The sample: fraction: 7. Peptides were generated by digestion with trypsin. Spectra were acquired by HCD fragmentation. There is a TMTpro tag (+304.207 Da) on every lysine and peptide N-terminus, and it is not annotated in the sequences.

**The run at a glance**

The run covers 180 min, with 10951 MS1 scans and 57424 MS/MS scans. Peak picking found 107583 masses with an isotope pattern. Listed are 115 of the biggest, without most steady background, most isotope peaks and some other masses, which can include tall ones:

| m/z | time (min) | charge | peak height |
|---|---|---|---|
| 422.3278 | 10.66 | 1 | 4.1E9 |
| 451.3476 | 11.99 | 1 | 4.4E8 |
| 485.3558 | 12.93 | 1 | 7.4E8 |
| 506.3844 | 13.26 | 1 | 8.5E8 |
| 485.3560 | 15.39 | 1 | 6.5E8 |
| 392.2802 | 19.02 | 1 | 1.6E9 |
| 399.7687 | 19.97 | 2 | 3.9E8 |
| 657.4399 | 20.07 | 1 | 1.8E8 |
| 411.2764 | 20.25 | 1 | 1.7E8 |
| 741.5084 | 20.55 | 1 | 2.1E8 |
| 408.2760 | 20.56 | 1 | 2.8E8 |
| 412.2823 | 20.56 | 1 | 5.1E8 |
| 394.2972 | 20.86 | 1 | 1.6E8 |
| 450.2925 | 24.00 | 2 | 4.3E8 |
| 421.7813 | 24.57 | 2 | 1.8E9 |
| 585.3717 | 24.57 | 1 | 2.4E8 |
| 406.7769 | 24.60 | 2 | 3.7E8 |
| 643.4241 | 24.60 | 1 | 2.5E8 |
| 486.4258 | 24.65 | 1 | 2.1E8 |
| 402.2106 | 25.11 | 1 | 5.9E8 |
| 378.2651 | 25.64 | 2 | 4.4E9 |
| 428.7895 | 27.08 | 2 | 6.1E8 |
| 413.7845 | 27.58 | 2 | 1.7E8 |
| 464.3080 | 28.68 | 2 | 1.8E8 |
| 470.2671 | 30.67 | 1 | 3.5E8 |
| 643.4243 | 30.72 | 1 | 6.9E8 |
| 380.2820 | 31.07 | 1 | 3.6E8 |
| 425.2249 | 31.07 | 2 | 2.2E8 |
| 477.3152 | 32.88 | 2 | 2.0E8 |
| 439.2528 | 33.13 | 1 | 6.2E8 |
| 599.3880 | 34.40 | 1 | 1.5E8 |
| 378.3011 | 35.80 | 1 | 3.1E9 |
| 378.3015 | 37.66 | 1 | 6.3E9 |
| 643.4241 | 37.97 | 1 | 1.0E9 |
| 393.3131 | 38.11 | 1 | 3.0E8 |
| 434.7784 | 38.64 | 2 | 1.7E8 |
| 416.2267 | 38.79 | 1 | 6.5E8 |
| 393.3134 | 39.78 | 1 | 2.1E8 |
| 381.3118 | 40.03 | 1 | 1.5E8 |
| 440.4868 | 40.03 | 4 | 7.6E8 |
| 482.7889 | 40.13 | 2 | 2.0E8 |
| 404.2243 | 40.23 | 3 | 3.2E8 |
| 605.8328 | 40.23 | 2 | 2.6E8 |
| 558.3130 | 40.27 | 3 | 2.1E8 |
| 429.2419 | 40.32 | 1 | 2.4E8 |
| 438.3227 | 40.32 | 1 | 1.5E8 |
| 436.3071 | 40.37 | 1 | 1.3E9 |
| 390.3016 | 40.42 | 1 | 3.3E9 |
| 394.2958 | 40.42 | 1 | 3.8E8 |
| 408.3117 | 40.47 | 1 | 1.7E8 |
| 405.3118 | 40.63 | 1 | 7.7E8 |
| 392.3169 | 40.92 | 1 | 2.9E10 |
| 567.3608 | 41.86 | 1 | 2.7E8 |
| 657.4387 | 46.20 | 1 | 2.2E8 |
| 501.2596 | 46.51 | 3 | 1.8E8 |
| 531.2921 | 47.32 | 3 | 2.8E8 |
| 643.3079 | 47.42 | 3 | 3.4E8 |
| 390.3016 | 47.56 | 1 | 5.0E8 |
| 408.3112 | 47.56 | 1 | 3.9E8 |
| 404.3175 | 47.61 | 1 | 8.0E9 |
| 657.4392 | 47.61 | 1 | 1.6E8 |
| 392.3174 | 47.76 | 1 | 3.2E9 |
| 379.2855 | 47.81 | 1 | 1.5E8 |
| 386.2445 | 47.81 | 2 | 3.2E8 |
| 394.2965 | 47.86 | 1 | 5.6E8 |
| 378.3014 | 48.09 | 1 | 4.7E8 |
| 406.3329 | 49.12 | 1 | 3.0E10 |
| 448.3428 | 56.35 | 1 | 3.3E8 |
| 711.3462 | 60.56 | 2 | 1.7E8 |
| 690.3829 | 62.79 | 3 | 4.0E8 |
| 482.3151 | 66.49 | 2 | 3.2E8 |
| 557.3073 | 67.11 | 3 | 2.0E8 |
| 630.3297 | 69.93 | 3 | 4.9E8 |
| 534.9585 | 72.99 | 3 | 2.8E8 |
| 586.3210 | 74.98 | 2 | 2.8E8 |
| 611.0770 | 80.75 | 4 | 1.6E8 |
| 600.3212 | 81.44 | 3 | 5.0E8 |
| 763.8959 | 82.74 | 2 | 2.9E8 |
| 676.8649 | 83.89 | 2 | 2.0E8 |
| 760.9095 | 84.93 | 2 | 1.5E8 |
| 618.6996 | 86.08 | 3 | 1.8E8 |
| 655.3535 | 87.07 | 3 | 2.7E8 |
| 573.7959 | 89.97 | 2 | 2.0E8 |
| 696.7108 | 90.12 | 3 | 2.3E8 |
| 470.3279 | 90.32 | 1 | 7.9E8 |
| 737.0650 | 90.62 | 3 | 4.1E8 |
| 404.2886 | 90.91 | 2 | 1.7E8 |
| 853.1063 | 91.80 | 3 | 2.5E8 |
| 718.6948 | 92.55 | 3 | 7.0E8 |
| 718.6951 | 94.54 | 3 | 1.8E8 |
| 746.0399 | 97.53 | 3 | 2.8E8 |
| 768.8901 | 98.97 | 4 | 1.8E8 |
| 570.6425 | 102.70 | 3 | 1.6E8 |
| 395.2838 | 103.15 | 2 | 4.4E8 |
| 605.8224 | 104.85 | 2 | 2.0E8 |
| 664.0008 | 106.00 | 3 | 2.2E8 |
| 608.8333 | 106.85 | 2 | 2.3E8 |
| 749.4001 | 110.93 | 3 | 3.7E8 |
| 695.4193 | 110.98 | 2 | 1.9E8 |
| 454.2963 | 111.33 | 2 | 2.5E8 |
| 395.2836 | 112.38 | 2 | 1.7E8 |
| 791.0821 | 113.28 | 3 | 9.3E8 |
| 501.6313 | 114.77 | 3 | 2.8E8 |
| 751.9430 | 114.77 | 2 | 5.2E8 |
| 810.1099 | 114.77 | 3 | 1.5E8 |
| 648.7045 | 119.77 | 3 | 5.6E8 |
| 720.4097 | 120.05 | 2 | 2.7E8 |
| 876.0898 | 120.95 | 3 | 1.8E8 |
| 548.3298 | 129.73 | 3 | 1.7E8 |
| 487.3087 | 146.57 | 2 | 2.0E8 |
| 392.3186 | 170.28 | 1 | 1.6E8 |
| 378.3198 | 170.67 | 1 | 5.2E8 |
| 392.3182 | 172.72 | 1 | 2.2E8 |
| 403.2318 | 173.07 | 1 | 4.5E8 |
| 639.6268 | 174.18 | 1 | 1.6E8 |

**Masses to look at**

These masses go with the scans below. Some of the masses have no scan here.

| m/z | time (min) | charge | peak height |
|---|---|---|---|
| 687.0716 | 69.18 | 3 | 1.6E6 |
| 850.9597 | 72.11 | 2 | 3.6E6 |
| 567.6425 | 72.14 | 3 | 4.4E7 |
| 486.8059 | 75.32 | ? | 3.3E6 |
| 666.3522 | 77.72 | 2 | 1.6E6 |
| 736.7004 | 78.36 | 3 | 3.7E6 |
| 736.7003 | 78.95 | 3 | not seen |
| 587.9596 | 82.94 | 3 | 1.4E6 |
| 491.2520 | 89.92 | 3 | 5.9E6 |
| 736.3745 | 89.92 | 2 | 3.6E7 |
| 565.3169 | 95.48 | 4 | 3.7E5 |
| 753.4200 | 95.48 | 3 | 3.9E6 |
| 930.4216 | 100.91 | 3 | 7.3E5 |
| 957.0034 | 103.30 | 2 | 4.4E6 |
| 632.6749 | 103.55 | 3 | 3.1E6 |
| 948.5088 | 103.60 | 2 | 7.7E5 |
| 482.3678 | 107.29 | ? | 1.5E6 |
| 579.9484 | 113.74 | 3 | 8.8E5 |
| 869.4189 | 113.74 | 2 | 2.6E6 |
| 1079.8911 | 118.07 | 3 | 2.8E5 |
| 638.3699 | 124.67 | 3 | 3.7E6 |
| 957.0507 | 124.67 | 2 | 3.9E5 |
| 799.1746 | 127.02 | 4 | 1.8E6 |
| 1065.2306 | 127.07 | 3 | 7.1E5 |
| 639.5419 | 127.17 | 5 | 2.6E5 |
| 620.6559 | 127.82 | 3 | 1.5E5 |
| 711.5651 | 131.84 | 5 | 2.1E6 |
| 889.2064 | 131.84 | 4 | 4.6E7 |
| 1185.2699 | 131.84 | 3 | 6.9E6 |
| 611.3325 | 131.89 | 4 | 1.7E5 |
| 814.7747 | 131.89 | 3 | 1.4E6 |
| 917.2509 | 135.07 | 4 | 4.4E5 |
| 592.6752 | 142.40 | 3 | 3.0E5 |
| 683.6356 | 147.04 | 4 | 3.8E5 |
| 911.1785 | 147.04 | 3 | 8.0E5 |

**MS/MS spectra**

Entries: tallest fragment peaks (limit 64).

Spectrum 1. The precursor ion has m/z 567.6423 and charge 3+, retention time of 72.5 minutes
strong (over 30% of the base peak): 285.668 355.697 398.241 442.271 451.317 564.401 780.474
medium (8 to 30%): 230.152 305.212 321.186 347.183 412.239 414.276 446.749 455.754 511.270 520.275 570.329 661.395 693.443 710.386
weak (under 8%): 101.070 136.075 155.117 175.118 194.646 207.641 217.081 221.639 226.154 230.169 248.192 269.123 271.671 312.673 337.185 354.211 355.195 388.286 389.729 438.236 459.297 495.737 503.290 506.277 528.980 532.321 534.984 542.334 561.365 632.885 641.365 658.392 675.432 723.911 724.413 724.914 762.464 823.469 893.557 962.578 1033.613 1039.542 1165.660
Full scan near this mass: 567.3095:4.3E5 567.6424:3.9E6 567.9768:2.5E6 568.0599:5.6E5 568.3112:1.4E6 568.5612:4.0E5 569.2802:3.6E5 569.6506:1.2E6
Fragment assignments: y1 at 451.317, y2 at 564.401, y3 at 693.443, y4 at 780.474, y5 at 893.557, b1 at 442.271, b1^2 at 221.639, b2 at 570.329, b2^2 at 285.668, b3 at 641.365, b3^2 at 321.186, y3-H2O at 675.432, y4-H2O at 762.464, y6-H3PO4 at 962.578, y7-H3PO4 at 1033.613, b3-NH3^2 at 312.673, b4-H3PO4 at 710.386, b4-H3PO4^2 at 355.697, b5-H3PO4 at 823.469, b5-H3PO4^2 at 412.239, b6-H3PO4^2 at 455.754, b6-H2O^2 at 495.737, b7-H3PO4 at 1039.542, b7-H3PO4^2 at 520.275, a1 at 414.276, a2 at 542.334, prec-H3PO4^3 at 534.984, int SE at 217.081, imm Q at 101.070, tag ion at 305.212
Shortlist:
1) HQAS[Phospho]ISELK (confidence 0.99)

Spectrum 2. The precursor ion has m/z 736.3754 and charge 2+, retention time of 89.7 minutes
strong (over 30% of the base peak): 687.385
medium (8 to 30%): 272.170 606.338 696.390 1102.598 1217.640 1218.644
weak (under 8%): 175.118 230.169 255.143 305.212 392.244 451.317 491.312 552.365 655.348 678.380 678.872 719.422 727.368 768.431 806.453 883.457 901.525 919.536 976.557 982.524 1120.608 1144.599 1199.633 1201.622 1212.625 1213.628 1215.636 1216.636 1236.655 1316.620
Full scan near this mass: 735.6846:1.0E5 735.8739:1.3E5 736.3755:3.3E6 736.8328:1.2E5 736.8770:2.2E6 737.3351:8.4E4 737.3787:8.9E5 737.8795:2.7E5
Fragment assignments: y1 at 175.118, y2 at 272.170, b1 at 392.244, b2 at 491.312, b3 at 606.338, b4 at 719.422, b5 at 806.453, b6 at 919.536, b7 at 976.557, y2-NH3 at 255.143, y7-H3PO4 at 655.348, y8-H3PO4 at 768.431, y9-H3PO4 at 883.457, y10-H3PO4 at 982.524, b6-H2O at 901.525, b9-H3PO4 at 1102.598, prec-H3PO4^2 at 687.385, prec-H2O^2 at 727.368, tag ion at 305.212
Shortlist:
1) SVDISLGGS[Phospho]PR (confidence 0.98)

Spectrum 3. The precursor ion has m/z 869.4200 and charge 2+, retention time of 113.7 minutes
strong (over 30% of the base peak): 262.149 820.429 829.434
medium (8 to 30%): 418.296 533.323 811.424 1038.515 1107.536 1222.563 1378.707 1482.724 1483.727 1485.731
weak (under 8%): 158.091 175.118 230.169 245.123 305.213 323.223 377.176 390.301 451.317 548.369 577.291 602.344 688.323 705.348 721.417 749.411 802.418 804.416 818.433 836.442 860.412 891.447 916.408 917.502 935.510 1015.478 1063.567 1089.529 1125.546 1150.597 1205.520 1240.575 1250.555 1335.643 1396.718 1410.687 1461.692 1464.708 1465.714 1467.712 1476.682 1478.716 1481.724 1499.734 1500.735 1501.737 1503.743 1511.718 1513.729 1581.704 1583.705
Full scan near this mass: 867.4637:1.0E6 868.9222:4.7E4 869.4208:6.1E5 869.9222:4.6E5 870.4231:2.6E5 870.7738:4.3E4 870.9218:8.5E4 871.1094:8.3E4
Fragment assignments: y1 at 175.118, y2 at 262.149, y3 at 377.176, y5 at 577.291, y6 at 705.348, y7 at 804.416, y8 at 891.447, y9 at 1038.515, y10 at 1205.520, b1 at 418.296, b2 at 533.323, b10 at 1476.682, y1-NH3 at 158.091, y2-NH3 at 245.123, y6-NH3 at 688.323, y10-H3PO4 at 1107.536, y11-H3PO4 at 1222.563, b3-H3PO4 at 602.344, b4-H3PO4 at 749.411, b5-H3PO4 at 836.442, b5-H2O at 916.408, b6-H3PO4 at 935.510, b6-H2O at 1015.478, b7-H3PO4 at 1063.567, b8-H3PO4 at 1150.597, b10-H3PO4 at 1378.707, a1 at 390.301, prec-H3PO4^2 at 820.429, prec-H2O^2 at 860.412, tag ion at 305.213
Shortlist:
1) IDS[Phospho]FSVQSLDSR (confidence 0.99)

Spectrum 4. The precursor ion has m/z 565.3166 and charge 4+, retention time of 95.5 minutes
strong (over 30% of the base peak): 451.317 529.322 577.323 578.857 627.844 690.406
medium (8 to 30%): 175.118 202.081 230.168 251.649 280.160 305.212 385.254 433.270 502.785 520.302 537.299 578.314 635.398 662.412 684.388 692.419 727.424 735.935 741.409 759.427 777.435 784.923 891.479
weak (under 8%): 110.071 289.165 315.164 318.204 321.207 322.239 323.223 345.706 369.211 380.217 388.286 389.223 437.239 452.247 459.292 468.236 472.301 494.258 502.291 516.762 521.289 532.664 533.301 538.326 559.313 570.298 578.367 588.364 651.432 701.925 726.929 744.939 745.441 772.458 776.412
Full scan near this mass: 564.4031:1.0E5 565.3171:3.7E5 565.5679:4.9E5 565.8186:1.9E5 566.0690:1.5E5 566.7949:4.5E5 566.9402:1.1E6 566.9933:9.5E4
Fragment assignments: y1 at 175.118, y3 at 385.254, y6^2 at 521.289, y7^2 at 578.314, y8^2 at 627.844, y9^2 at 684.388, y10^2 at 741.409, y11^2 at 784.923, b1 at 433.270, b2 at 520.302, b3 at 577.323, b4 at 690.406, b5 at 777.435, b6 at 891.479, y6-H3PO4^2 at 472.301, y7-H3PO4^2 at 529.322, y8-H3PO4^2 at 578.857, y9-H3PO4^2 at 635.398, y10-H3PO4^2 at 692.419, y11-H3PO4^2 at 735.935, y11-NH3^2 at 776.412, b2-H2O at 502.291, b3-H2O at 559.313, b5-H2O at 759.427, a4 at 662.412, int SN at 202.081, int LSN at 315.164, tag ion at 305.212
Shortlist:
1) QSGLSNLVNGKS[Phospho]PIR (confidence 0.98)

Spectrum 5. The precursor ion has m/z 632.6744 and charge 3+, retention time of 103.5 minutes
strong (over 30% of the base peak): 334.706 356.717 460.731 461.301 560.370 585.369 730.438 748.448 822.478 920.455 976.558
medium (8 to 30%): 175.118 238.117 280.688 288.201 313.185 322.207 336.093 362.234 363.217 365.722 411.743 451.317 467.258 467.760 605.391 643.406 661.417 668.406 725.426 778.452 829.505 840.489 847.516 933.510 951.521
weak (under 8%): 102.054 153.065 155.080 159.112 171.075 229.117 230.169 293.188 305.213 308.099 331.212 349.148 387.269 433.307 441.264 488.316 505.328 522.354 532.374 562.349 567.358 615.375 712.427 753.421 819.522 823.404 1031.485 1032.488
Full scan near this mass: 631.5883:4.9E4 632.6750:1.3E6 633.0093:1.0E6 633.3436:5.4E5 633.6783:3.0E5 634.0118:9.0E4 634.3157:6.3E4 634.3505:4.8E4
Fragment assignments: y1 at 175.118, y2 at 288.201, y3 at 387.269, y4 at 488.316, y5 at 585.369, y5^2 at 293.188, y7 at 823.404, y8 at 920.455, y8^2 at 460.731, b1 at 362.234, b2 at 461.301, b3 at 560.370, b4 at 661.417, b5 at 748.448, b6 at 847.516, b7 at 976.558, y5-H2O at 567.358, y6-H3PO4 at 668.406, y6-H3PO4^2 at 334.706, y7-H3PO4 at 725.426, y7-H3PO4^2 at 363.217, y8-H3PO4 at 822.478, y8-H3PO4^2 at 411.743, y9-H3PO4 at 951.521, y9-H2O at 1031.485, b4-H2O at 643.406, b5-H2O at 730.438, b6-H2O at 829.505, a2 at 433.307, a3 at 532.374, a6 at 819.522, int PG at 155.080, int VE at 229.117, int PGT[Phospho] at 336.093, imm E at 102.054, tag ion at 305.213, y9-H2O iso1 at 1032.488
Shortlist:
1) GVVTSVEPGT[Phospho]PTVLR (confidence 0.99)

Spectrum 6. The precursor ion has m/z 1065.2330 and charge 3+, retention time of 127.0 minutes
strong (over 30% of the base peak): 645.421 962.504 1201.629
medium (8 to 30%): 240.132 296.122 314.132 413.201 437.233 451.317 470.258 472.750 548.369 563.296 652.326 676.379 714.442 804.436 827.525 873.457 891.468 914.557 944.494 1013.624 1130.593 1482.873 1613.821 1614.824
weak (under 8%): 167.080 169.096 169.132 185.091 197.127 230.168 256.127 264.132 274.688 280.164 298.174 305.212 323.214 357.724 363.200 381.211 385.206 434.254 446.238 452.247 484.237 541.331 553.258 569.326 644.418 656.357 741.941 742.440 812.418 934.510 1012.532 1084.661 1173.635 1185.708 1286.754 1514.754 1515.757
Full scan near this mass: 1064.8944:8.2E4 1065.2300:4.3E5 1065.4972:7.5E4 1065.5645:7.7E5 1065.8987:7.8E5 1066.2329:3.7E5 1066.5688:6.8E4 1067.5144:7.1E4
Fragment assignments: y1 at 451.317, y2 at 548.369, y2^2 at 274.688, y3 at 645.421, y3^2 at 323.214, y4 at 812.418, y6 at 1012.532, b1 at 434.254, b2 at 563.296, b3 at 676.379, b4 at 804.436, b5 at 891.468, b6 at 962.504, b8 at 1130.593, b9 at 1201.629, b12 at 1514.754, b13 at 1613.821, y4-H3PO4 at 714.442, y4-H3PO4^2 at 357.724, y5-H3PO4 at 827.525, y6-H3PO4 at 914.557, y7-H3PO4 at 1013.624, y8-H3PO4 at 1084.661, y9-H3PO4 at 1185.708, y10-H3PO4 at 1286.754, y12-H3PO4 at 1482.873, y12-H3PO4^2 at 741.941, b5-H2O at 873.457, b6-H2O at 944.494, a6 at 934.510, a9 at 1173.635, int PS-H2O at 167.080, int AP at 169.096, int VP-CO at 169.132, int PS at 185.091, int VP at 197.127, int APA at 240.132, int SAP at 256.127, int PVT-H2O at 280.164, int PSE-H2O at 296.122, int PVT at 298.174, int PSE at 314.132, int PSEV at 413.201, int PVTTA at 470.258, int PAAPSE at 553.258, int PVTTAV at 569.326, tag ion at 305.212, b12 iso1 at 1515.757, b13 iso1 at 1614.824
Shortlist:
1) EELQSAPAAPSEVPVTTAVSLS[Phospho]PPK (confidence 0.99)

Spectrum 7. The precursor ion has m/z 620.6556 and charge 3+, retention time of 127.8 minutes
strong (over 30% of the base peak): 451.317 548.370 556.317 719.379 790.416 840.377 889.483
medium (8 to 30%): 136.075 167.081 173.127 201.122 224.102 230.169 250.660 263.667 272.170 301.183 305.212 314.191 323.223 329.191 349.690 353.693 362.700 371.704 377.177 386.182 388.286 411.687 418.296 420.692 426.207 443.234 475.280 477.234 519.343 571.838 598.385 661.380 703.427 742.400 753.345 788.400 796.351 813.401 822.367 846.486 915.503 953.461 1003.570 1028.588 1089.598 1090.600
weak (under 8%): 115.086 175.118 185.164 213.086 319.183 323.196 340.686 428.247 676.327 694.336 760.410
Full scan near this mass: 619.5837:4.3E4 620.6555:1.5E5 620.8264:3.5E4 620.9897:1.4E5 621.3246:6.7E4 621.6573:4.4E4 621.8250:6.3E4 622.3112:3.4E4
Fragment assignments: y1 at 175.118, y2 at 272.170, y3 at 329.191, y4 at 443.234, y5 at 556.317, y6 at 719.379, y7 at 790.416, y8 at 889.483, y10 at 1089.598, y4-NH3 at 426.207, b2-H3PO4 at 475.280, b4-H2O at 753.345, b5-H3PO4 at 760.410, b5-H2O at 840.377, b6-H2O at 953.461, int SL-CO at 173.127, int SL at 201.122, imm Y at 136.075, tag ion at 305.212, y10 iso1 at 1090.600
Shortlist:
1) TS[Phospho]PTSLVAYINGPR (confidence 0.90)
2) T[Phospho]SPTSLVAYINGPR (confidence 0.10)

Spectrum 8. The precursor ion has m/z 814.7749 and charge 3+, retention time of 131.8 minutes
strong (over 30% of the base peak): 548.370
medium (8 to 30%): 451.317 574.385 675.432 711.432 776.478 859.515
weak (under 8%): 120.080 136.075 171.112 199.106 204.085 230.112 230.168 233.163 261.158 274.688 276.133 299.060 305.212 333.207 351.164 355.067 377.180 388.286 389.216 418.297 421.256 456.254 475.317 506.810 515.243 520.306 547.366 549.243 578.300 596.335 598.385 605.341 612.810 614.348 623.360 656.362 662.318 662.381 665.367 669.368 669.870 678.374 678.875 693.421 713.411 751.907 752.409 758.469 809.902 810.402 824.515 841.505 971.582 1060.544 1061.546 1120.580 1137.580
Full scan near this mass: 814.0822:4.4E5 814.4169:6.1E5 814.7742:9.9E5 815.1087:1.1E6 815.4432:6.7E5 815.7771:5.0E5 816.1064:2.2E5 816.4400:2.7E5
Fragment assignments: y1 at 451.317, y2 at 548.370, y2^2 at 274.688, y3 at 711.432, y4 at 824.515, y5 at 971.582, b2 at 475.317, b3 at 574.385, b4 at 675.432, b5 at 776.478, y3-H2O at 693.421, b5-H2O at 758.469, b6-H3PO4 at 859.515, b8-H2O at 1137.580, int PT-CO at 171.112, int PT at 199.106, int TQ at 230.112, int FL-CO at 233.163, int FL at 261.158, int QF at 276.133, int TQF at 377.180, int QFL at 389.216, int PTSTQ at 515.243, imm F at 120.080, imm Y at 136.075, tag ion at 305.212
Shortlist:
1) GLVTTT[Phospho]PTSTQFLYPK (confidence 0.90)

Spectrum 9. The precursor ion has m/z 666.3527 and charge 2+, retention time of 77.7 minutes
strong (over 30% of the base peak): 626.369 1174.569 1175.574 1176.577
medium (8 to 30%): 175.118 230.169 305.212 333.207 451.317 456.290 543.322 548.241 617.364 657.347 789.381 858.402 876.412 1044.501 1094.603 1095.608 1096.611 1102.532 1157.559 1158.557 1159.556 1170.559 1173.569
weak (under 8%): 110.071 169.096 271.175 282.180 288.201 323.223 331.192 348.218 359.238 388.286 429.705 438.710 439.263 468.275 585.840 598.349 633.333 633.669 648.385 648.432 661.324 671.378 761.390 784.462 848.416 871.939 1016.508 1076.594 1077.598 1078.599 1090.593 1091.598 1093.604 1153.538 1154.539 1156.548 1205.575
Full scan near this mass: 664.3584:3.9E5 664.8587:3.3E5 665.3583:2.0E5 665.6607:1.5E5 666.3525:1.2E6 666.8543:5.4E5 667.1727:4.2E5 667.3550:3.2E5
Fragment assignments: y1 at 175.118, y2 at 288.201, y3 at 359.238, y4 at 456.290, y5 at 543.322, y6 at 671.378, y7 at 784.462, b1 at 548.241, b2 at 661.324, b3 at 789.381, b4 at 876.412, b6 at 1044.501, y2-NH3 at 271.175, y4-NH3 at 439.263, b4-H2O at 858.402, a2 at 633.333, a3 at 761.390, a4 at 848.416, a6 at 1016.508, prec-H3PO4^2 at 617.364, prec-H2O^2 at 657.347, int PAL at 282.180, tag ion at 305.212
Shortlist:
1) Y[Phospho]LQSPALR (confidence 0.99)

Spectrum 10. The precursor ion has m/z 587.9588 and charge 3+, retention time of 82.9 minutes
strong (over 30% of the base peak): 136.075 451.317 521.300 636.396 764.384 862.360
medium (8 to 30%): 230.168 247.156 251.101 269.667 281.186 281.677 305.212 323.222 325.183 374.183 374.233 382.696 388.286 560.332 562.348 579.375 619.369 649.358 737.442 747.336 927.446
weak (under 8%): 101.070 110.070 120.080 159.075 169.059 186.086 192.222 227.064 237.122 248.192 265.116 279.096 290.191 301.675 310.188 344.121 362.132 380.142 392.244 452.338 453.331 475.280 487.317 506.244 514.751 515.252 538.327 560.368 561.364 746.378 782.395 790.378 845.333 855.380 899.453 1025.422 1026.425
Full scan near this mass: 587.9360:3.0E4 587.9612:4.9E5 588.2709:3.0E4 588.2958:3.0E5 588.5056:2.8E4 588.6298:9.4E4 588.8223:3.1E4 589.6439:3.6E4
Fragment assignments: y1 at 451.317, y2 at 579.375, y2^2 at 290.191, y3 at 636.396, y4 at 737.442, b3 at 747.336, b4 at 862.360, b5 at 1025.422, y2-H2O at 561.364, y2-NH3 at 562.348, y2-NH3^2 at 281.677, y3-NH3 at 619.369, y3-NH3^2 at 310.188, b2-H3PO4 at 521.300, b3-H3PO4 at 649.358, b4-H3PO4 at 764.384, b4-NH3 at 845.333, b5-H3PO4 at 927.446, int TG at 159.075, int GQ at 186.086, int YT-CO at 237.122, int DY-CO at 251.101, int YT at 265.116, int DY at 279.096, int DYT-H2O at 362.132, int DYT at 380.142, imm Q at 101.070, imm F at 120.080, imm Y at 136.075, tag ion at 305.212, b5 iso1 at 1026.425
Shortlist:
1) S[Phospho]FQDYTGQK (confidence 0.85)
2) another sequence or form (confidence 0.15)

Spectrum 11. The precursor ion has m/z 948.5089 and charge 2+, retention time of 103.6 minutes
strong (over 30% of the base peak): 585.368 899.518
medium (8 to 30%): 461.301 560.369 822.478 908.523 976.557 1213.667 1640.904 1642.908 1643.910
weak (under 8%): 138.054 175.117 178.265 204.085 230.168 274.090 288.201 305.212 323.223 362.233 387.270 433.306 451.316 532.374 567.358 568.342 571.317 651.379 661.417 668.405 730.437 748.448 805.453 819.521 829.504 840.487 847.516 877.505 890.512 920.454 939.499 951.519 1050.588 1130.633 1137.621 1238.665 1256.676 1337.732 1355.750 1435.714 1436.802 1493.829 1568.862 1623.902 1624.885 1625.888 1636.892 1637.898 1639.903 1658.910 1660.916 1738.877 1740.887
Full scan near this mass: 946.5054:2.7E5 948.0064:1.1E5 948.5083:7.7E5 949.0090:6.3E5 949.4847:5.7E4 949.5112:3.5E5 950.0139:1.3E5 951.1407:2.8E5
The same neutral mass as scan 5, at another charge and at about the same time. The peaks in common include that scan's b5, b6, b7, y1, y2, y3, y5 and y8.
Fragment assignments: y1 at 175.117, y2 at 288.201, y3 at 387.270, y5 at 585.368, y8 at 920.454, y13 at 1435.714, b1 at 362.233, b2 at 461.301, b3 at 560.369, b4 at 661.417, b5 at 748.448, b6 at 847.516, b7 at 976.557, b9 at 1130.633, y5-H2O at 567.358, y5-NH3 at 568.342, y6-H3PO4 at 668.405, y8-H3PO4 at 822.478, y9-H3PO4 at 951.519, y10-H3PO4 at 1050.588, y11-H3PO4 at 1137.621, y12-H3PO4 at 1238.665, y13-H3PO4 at 1337.732, y14-H3PO4 at 1436.802, b5-H2O at 730.437, b6-H2O at 829.504, b10-H3PO4 at 1213.667, a2 at 433.306, a3 at 532.374, a6 at 819.521, prec-H3PO4^2 at 899.518, prec-H2O^2 at 939.499, tag ion at 305.212
Shortlist:
1) GVVTSVEPGT[Phospho]PTVLR (confidence 0.99)

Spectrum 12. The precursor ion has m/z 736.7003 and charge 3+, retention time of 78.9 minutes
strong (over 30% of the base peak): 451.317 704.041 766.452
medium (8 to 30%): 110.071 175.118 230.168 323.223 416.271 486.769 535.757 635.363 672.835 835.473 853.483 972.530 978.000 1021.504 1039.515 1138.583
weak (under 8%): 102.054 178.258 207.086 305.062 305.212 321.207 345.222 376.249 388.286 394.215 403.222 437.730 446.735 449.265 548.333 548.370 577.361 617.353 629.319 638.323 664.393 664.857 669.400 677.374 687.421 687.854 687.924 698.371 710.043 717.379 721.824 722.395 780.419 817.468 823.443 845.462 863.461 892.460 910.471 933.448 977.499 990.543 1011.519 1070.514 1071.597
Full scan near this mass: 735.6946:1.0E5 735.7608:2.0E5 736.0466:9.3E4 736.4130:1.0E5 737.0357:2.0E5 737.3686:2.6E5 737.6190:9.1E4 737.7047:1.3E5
Fragment assignments: y1 at 175.118, y3 at 345.222, y6 at 669.400, y7 at 766.452, y8 at 933.448, y9 at 1070.514, y9^2 at 535.757, b2 at 449.265, b3 at 548.333, b4 at 635.363, b5 at 722.395, b6 at 823.443, b7 at 910.471, b8 at 1039.515, b9 at 1138.583, b10^2 at 638.323, b11^2 at 721.824, y8-H3PO4 at 835.473, y9-H3PO4 at 972.530, y9-H3PO4^2 at 486.769, y10-H3PO4 at 1071.597, b4-H2O at 617.353, b7-H2O at 892.460, b8-H2O at 1021.504, b10-H2O^2 at 629.319, b11-H3PO4^2 at 672.835, a8 at 1011.519, prec-H3PO4^3 at 704.041, int HS[Phospho] at 305.062, imm E at 102.054, imm H at 110.071, tag ion at 305.212
Shortlist:
1) GSVSSTSEVHS[Phospho]PPNIGLR (confidence 0.99)

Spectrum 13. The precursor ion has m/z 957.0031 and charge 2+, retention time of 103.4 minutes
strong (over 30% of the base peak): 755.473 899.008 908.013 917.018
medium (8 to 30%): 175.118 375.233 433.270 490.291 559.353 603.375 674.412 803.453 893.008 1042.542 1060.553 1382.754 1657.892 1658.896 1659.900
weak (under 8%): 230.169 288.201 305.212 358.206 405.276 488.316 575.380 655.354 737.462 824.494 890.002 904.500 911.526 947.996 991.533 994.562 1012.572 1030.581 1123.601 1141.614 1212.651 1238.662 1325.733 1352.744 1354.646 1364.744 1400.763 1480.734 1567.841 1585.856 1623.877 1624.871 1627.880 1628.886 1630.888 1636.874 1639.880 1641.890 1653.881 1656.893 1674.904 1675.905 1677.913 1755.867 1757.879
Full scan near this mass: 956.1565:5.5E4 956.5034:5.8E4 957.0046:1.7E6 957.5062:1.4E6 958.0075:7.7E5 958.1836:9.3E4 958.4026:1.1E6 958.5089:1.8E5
Fragment assignments: nothing assigned
Shortlist: not identified

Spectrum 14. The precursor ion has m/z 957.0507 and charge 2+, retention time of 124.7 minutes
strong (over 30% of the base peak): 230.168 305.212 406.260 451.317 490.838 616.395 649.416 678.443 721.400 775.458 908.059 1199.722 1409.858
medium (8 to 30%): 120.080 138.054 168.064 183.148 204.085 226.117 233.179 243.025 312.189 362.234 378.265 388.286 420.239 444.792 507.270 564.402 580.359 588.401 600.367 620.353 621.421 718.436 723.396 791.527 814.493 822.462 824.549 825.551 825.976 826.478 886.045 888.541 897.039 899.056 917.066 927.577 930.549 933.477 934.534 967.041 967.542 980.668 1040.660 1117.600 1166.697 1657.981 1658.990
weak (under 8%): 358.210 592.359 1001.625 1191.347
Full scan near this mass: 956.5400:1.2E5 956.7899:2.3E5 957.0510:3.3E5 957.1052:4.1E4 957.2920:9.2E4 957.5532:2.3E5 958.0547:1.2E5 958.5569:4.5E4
Fragment assignments: y1 at 451.317, y3 at 649.416, b1 at 406.260, b3 at 616.395, b5 at 814.493, b6 at 927.577, b7 at 1040.660, y4-H3PO4 at 718.436, y5-H3PO4 at 775.458, y6-H3PO4 at 888.541, y7-H3PO4 at 1001.625, y9-H3PO4 at 1199.722, y9-H3PO4^2 at 600.367, y11-H3PO4 at 1409.858, b9-H3PO4 at 1166.697, a1 at 378.265, a3 at 588.401, prec-H3PO4^2 at 908.059, int LPT at 312.189, tag ion at 305.212
Shortlist:
1) TPLPTIIGS[Phospho]PTK (confidence 0.99)

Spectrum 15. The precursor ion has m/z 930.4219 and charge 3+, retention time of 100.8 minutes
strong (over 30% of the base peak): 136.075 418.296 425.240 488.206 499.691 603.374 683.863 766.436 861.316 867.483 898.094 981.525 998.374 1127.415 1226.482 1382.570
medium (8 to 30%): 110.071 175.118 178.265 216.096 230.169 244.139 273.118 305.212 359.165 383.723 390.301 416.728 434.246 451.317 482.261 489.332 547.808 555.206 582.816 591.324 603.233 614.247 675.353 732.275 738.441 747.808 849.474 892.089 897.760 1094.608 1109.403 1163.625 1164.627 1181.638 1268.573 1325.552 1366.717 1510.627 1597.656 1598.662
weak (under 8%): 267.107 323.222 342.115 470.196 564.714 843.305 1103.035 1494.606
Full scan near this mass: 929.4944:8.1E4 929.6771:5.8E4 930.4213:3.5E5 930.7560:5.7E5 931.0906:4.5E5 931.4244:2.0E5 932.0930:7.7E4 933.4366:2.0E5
Fragment assignments: y1 at 175.118, y2 at 342.115, b1 at 418.296, b2 at 489.332, b3 at 603.374, b4 at 766.436, b5 at 867.483, b6 at 981.525, b7 at 1094.608, b8 at 1181.638, b10 at 1366.717, y2-H3PO4 at 244.139, y3-H3PO4 at 359.165, y4-H3PO4 at 488.206, y5-H3PO4 at 603.233, y6-H3PO4 at 732.275, y7-H3PO4 at 861.316, y8-H3PO4 at 998.374, y8-H3PO4^2 at 499.691, y9-H3PO4 at 1127.415, y10-H3PO4 at 1226.482, y11-H3PO4 at 1325.552, y12-H3PO4 at 1382.570, y13-H3PO4 at 1510.627, y14-H3PO4 at 1597.656, b5-H2O at 849.474, b8-H2O at 1163.625, a1 at 390.301, a4 at 738.441, prec-H3PO4^3 at 897.760, int TN at 216.096, int EH at 267.107, int SQG at 273.118, imm H at 110.071, imm Y at 136.075, tag ion at 305.212, b8-H2O iso1 at 1164.627, y14-H3PO4 iso1 at 1598.662
Shortlist:
1) LANYTNLSQGVVEHEEDEDS[Phospho]R (confidence 0.99)

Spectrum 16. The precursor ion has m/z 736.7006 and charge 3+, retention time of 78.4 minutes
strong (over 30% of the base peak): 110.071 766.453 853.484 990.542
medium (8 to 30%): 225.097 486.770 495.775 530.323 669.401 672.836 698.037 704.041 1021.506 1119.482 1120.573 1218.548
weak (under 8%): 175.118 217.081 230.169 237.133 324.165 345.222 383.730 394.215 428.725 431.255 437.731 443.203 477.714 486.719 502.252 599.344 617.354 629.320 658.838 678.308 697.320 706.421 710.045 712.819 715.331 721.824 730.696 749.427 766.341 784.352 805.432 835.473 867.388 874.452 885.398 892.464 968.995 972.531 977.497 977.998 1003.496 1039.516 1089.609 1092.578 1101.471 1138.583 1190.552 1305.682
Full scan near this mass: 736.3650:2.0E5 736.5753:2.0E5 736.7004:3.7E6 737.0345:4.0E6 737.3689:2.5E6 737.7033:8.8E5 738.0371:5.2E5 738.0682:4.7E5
Same precursor as scan 12. A modification may sit on another residue here, which would move the fragments between the two sites. Recurring here: that scan's b11^2, y1, y3, y6 and y7.
Fragment assignments: y1 at 175.118, y3 at 345.222, y6 at 669.401, y7 at 766.453, y7^2 at 383.730, y8 at 853.484, y9 at 990.542, y9^2 at 495.775, y10 at 1089.609, y12 at 1305.682, b4 at 715.331, b8 at 1119.482, b9 at 1218.548, b10^2 at 678.308, b11^2 at 721.824, y7-NH3 at 749.427, y8-H2O at 835.473, y9-H2O at 972.531, y9-H2O^2 at 486.770, b2-H3PO4 at 431.255, b3-H3PO4 at 530.323, b4-H3PO4 at 617.354, b4-H2O at 697.320, b5-H2O at 784.352, b6-H3PO4 at 805.432, b6-H2O at 885.398, b7-H3PO4 at 892.464, b8-H3PO4 at 1021.506, b8-H2O at 1101.471, b9-H3PO4 at 1120.573, b10-H3PO4^2 at 629.320, b11-H3PO4^2 at 672.836, b11-H2O^2 at 712.819, b14-NH3^2 at 867.388, a9 at 1190.552, prec-H3PO4^3 at 704.041, prec-H2O^3 at 730.696, int SE at 217.081, int HS at 225.097, int VH at 237.133, int VHS at 324.165, imm H at 110.071
Shortlist:
1) GS[Phospho]VSSTSEVHSPPNIGLR (confidence 0.95)

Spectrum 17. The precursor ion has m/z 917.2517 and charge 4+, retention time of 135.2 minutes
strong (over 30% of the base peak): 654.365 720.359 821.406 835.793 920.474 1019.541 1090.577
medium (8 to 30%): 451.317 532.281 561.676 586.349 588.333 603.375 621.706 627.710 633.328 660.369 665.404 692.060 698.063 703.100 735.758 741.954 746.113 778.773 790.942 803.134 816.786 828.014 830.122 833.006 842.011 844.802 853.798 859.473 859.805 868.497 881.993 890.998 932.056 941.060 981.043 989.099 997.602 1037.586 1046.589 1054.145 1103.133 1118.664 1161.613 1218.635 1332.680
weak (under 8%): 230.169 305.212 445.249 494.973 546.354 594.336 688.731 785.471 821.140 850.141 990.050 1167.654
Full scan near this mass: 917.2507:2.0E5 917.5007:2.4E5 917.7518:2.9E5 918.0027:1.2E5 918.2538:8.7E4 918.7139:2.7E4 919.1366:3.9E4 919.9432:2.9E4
Fragment assignments: y4 at 445.249, y5 at 532.281, y6 at 633.328, y7 at 720.359, y8 at 821.406, y9 at 920.474, y10 at 1019.541, y11 at 1090.577, y12 at 1161.613, y13 at 1218.635, y14 at 1332.680, b5^2 at 790.942, b7^2 at 890.998, b7^3 at 594.336, b9^2 at 990.050, b9^3 at 660.369, b10^2 at 1046.589, b10^3 at 698.063, b11^2 at 1103.133, b11^3 at 735.758, b12^2 at 1167.654, b12^3 at 778.773, b13^3 at 816.786, b14^3 at 835.793, b15^3 at 859.473, b5-H3PO4^2 at 741.954, b6-H3PO4^2 at 785.471, b7-H3PO4^2 at 842.011, b7-H2O^2 at 881.993, b9-H3PO4^2 at 941.060, b9-H2O^2 at 981.043, b10-H3PO4^2 at 997.602, b10-H2O^2 at 1037.586, b11-H3PO4^2 at 1054.145, b12-H3PO4^2 at 1118.664, tag ion at 305.212, b15^3 iso1 at 859.805
Shortlist:
1) KKS[Phospho]EDSLPTILENGAAVVTSTSVNGR (confidence 0.95)

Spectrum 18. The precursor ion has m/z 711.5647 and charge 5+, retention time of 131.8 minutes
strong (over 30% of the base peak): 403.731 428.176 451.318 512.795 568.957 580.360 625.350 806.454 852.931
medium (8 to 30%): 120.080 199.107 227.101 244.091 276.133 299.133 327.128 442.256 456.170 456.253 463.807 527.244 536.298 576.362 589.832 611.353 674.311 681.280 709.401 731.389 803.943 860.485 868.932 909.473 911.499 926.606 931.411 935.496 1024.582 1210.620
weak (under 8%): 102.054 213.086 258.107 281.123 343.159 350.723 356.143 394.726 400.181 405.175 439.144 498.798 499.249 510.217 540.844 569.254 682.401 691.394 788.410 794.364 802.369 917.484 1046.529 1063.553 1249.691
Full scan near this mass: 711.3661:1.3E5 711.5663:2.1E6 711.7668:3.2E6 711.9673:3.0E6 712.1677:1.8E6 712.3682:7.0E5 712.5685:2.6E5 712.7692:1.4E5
Fragment assignments: y1 at 451.318, y2 at 580.360, y3 at 709.401, y4 at 806.454, y4^2 at 403.731, y5 at 935.496, y6 at 1063.553, y7 at 1210.620, y12^2 at 868.932, b5 at 911.499, b5^2 at 456.253, b6 at 1024.582, b6^2 at 512.795, b8^2 at 589.832, b9 at 1249.691, b9^2 at 625.350, b11^2 at 731.389, b12^2 at 788.410, b13^2 at 852.931, b14^2 at 909.473, y3-H2O at 691.394, y4-H2O^2 at 394.726, y5-H2O at 917.484, y6-NH3 at 1046.529, b4-H3PO4^2 at 350.723, b6-H3PO4 at 926.606, b6-H3PO4^2 at 463.807, b8-H3PO4^2 at 540.844, b9-H3PO4^2 at 576.362, b11-H3PO4^2 at 682.401, b13-H3PO4^2 at 803.943, b14-H3PO4^2 at 860.485, int EP-CO at 199.107, int PD at 213.086, int EP at 227.101, int NE at 244.091, int QE at 258.107, int FQ at 276.133, int PSN-H2O at 281.123, int PSN at 299.133, int PDN at 327.128, int NEV at 343.159, int EPE at 356.143, int FQE at 405.175, int PSNE at 428.176, int PDNE at 456.170, int PSNEV at 527.244, int PDNEL at 569.254, int PSNEVF at 674.311, imm E at 102.054, imm F at 120.080
Shortlist:
1) RVS[Phospho]AILPGAPDNELPSNEVFQEPEEK (confidence 0.95)

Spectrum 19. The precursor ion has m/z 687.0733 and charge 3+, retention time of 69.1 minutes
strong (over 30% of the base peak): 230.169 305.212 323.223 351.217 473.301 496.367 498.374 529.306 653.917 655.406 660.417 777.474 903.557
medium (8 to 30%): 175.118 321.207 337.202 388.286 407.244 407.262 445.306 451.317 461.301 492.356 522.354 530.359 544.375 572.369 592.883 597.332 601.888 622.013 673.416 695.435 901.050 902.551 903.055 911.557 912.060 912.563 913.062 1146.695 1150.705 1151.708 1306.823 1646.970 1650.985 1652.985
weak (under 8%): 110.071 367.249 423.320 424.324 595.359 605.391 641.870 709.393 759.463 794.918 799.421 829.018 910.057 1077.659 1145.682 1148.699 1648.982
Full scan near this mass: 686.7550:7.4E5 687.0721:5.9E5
Fragment assignments: y1 at 451.317, y2 at 522.354, y5 at 777.474, y6^2 at 605.391, y7 at 1306.823, y7^2 at 653.917, b2 at 473.301, b3 at 572.369, b6^2 at 641.870, y5-H2O at 759.463, y8-H3PO4^2 at 695.435, b4-H3PO4 at 655.406, b6-H3PO4^2 at 592.883, a2 at 445.306, a3 at 544.375, tag ion at 305.212
Shortlist:
1) PAVT[Phospho]PKPSAAK (confidence 0.99)

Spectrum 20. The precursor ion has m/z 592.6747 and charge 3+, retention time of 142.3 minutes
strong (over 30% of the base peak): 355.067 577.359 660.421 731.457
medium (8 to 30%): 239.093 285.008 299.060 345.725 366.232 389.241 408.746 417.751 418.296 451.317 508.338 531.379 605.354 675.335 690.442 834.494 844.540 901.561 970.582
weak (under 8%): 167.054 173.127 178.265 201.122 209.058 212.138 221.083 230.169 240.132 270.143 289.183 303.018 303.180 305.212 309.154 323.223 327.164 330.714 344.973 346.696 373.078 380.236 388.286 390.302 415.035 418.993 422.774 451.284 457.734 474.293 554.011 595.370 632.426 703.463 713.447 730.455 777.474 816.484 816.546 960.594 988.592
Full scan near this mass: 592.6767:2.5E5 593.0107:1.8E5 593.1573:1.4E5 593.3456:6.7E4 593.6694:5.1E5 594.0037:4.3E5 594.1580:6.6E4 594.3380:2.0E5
Fragment assignments: y1 at 451.317, y2 at 508.338, y3 at 675.335, b1 at 418.296, b2 at 531.379, b3 at 660.421, b4 at 731.457, b5 at 844.540, b6 at 901.561, b7 at 988.592, y3-H3PO4 at 577.359, y3-H3PO4^2 at 289.183, y4-H3PO4 at 690.442, y4-H3PO4^2 at 345.725, y5-H3PO4 at 777.474, y5-H3PO4^2 at 389.241, y6-H3PO4 at 834.494, y6-H3PO4^2 at 417.751, y6-H2O^2 at 457.734, y7-H3PO4^2 at 474.293, b4-H2O at 713.447, b7-H2O at 970.582, a1 at 390.302, a3 at 632.426, a4 at 703.463, a5 at 816.546, a7 at 960.594, int SL-CO at 173.127, int SL at 201.122, tag ion at 305.212
Shortlist:
1) LLEAIGSLS[Phospho]GK (confidence 0.99)

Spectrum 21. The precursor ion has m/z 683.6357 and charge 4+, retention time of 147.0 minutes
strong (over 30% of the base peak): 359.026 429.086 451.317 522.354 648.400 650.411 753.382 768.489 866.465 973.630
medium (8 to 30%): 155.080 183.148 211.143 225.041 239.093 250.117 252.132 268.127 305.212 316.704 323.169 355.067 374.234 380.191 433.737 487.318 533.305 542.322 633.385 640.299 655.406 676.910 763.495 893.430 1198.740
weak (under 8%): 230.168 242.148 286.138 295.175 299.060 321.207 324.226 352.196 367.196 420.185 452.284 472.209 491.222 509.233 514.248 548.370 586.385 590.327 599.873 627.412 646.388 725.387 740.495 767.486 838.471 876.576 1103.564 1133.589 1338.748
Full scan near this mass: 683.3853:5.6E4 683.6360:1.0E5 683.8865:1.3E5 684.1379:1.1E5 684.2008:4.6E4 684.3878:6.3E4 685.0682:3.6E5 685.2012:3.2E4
Fragment assignments: y1 at 451.317, y2 at 522.354, y3 at 650.411, y4 at 763.495, y5 at 876.576, y6 at 973.630, y6^2 at 487.318, y9 at 1198.740, y9^2 at 599.873, y10^2 at 648.400, y11^2 at 676.910, b1 at 472.209, b3 at 640.299, b4 at 753.382, b5 at 866.465, y3-NH3 at 633.385, b3-H3PO4 at 542.322, b4-H3PO4 at 655.406, b5-H3PO4 at 768.489, b8-H2O at 1133.589, b11-H3PO4 at 1338.748, a4 at 725.387, a5 at 838.471, int GP at 155.080, int LP-CO at 183.148, int LP at 211.143, int LQ at 242.148, int GPP at 252.132, int PST-H2O at 268.127, int PST at 286.138, int PPGA at 323.169, int LLP at 324.226, int PLLQ at 452.284, int PSTVE at 514.248, int PPGAPL at 533.305, tag ion at 305.212
Shortlist:
1) S[Phospho]PALLPSTVEGPPGAPLLQAK (confidence 0.99)

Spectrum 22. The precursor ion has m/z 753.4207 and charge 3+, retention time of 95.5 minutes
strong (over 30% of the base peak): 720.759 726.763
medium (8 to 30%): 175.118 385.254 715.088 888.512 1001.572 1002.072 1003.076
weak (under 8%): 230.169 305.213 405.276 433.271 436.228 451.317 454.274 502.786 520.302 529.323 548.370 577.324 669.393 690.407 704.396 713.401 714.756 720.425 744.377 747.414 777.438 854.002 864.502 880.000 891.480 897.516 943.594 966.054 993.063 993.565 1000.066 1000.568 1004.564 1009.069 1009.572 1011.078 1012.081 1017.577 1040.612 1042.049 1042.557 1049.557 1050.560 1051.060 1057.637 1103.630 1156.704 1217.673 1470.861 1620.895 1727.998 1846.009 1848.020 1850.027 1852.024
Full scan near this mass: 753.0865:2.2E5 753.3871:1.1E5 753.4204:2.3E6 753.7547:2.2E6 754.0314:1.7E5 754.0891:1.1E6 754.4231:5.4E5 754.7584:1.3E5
Same neutral mass as scan 4, at another charge and at about the same time. The peaks in common include that scan's b1, b2, b3, b4, b5, b6, y1 and y3.
Fragment assignments: y1 at 175.118, y3 at 385.254, b1 at 433.271, b2 at 520.302, b3 at 577.324, b4 at 690.407, b5 at 777.438, b6 at 891.480, b7 at 1004.564, b8 at 1103.630, b9 at 1217.673, b11^2 at 854.002, y4-H3PO4 at 454.274, y6-H3PO4 at 943.594, y7-H3PO4 at 1057.637, y7-H3PO4^2 at 529.323, y8-H3PO4 at 1156.704, y11-H3PO4 at 1470.861, y14-H3PO4 at 1727.998, y14-H3PO4^2 at 864.502, b12-H3PO4^2 at 888.512, a1 at 405.276, prec-H3PO4^3 at 720.759, prec-H2O^3 at 747.414, tag ion at 305.213
Shortlist:
1) QSGLSNLVNGKS[Phospho]PIR (confidence 0.99)

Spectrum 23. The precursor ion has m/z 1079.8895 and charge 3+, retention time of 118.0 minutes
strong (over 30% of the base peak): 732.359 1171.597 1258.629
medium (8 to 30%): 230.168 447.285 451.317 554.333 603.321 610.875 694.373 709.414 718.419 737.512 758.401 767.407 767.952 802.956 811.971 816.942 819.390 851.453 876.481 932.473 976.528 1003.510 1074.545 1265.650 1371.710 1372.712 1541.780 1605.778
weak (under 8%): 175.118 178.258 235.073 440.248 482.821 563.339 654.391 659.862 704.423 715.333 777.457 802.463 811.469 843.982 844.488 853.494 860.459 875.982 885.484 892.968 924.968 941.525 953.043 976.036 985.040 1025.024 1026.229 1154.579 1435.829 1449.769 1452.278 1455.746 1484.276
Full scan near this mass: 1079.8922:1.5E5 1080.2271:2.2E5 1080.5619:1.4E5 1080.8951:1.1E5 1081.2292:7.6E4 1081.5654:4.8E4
Fragment assignments: y1 at 175.118, y7 at 732.359, y8 at 819.390, y9 at 932.473, y10 at 1003.510, y11 at 1074.545, y12 at 1171.597, y13 at 1258.629, y14 at 1371.710, y16 at 1605.778, b1 at 737.512, b5^2 at 603.321, b6^2 at 659.862, b8^2 at 767.407, b9^2 at 816.942, b10^2 at 860.459, y7-NH3 at 715.333, y12-NH3 at 1154.579, y16-CH4SO at 1541.780, b3-H3PO4^2 at 447.285, b5-H3PO4^2 at 554.333, b6-H3PO4^2 at 610.875, b7-H3PO4^2 at 654.391, b7-H2O^2 at 694.373, b8-H3PO4 at 1435.829, b8-H3PO4^2 at 718.419, b8-H2O^2 at 758.401, b9-H3PO4^2 at 767.952, b10-H3PO4^2 at 811.469, b10-H2O^2 at 851.453, b11-H2O^2 at 924.968, b12-H3PO4^2 at 941.525, b13-H3PO4^2 at 985.040, b13-H2O^2 at 1025.024, int SM[Oxidation] at 235.073, int PAALS at 440.248, b10-H3PO4^2 iso1 at 811.971, y14 iso1 at 1372.712
Shortlist:
1) KSS[Phospho]VDLSQVSM[Oxidation]LSPAALSPASSSQR (confidence 0.60)
2) KS[Phospho]SVDLSQVSM[Oxidation]LSPAALSPASSSQR (confidence 0.35)

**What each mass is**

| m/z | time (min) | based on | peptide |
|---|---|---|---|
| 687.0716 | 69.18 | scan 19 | PAVT[Phospho]PKPSAAK |
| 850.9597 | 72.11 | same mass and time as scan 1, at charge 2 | HQAS[Phospho]ISELK |
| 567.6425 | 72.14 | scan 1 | HQAS[Phospho]ISELK |
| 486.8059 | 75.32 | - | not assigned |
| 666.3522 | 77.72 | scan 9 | Y[Phospho]LQSPALR |
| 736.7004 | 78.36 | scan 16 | GS[Phospho]VSSTSEVHSPPNIGLR |
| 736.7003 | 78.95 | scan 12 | GSVSSTSEVHS[Phospho]PPNIGLR |
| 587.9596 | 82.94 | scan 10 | S[Phospho]FQDYTGQK |
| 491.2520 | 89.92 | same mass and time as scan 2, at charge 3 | SVDISLGGS[Phospho]PR |
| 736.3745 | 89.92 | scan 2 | SVDISLGGS[Phospho]PR |
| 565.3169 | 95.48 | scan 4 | QSGLSNLVNGKS[Phospho]PIR |
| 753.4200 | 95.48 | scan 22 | QSGLSNLVNGKS[Phospho]PIR |
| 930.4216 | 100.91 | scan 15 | LANYTNLSQGVVEHEEDEDS[Phospho]R |
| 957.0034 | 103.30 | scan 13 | not assigned |
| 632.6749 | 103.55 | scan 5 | GVVTSVEPGT[Phospho]PTVLR |
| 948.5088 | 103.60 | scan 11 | GVVTSVEPGT[Phospho]PTVLR |
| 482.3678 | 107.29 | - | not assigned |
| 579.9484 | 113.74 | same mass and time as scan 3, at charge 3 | IDS[Phospho]FSVQSLDSR |
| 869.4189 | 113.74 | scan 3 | IDS[Phospho]FSVQSLDSR |
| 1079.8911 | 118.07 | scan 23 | KSS[Phospho]VDLSQVSM[Oxidation]LSPAALSPASSSQR (site uncertain) |
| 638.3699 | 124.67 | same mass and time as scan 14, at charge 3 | TPLPTIIGS[Phospho]PTK |
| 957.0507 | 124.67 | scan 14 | TPLPTIIGS[Phospho]PTK |
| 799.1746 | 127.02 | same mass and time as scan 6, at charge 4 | EELQSAPAAPSEVPVTTAVSLS[Phospho]PPK |
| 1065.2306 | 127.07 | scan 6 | EELQSAPAAPSEVPVTTAVSLS[Phospho]PPK |
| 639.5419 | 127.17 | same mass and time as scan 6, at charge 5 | EELQSAPAAPSEVPVTTAVSLS[Phospho]PPK |
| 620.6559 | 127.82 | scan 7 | TS[Phospho]PTSLVAYINGPR (site uncertain) |
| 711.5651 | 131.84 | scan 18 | RVS[Phospho]AILPGAPDNELPSNEVFQEPEEK |
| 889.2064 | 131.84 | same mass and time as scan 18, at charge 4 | RVS[Phospho]AILPGAPDNELPSNEVFQEPEEK |
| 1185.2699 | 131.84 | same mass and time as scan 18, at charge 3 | RVS[Phospho]AILPGAPDNELPSNEVFQEPEEK |
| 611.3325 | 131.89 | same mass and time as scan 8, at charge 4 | GLVTTT[Phospho]PTSTQFLYPK |
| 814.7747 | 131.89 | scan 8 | GLVTTT[Phospho]PTSTQFLYPK |
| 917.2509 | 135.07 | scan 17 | KKS[Phospho]EDSLPTILENGAAVVTSTSVNGR |
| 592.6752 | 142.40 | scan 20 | LLEAIGSLS[Phospho]GK |
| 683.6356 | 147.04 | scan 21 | S[Phospho]PALLPSTVEGPPGAPLLQAK |
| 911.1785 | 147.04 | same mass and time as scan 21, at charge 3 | S[Phospho]PALLPSTVEGPPGAPLLQAK |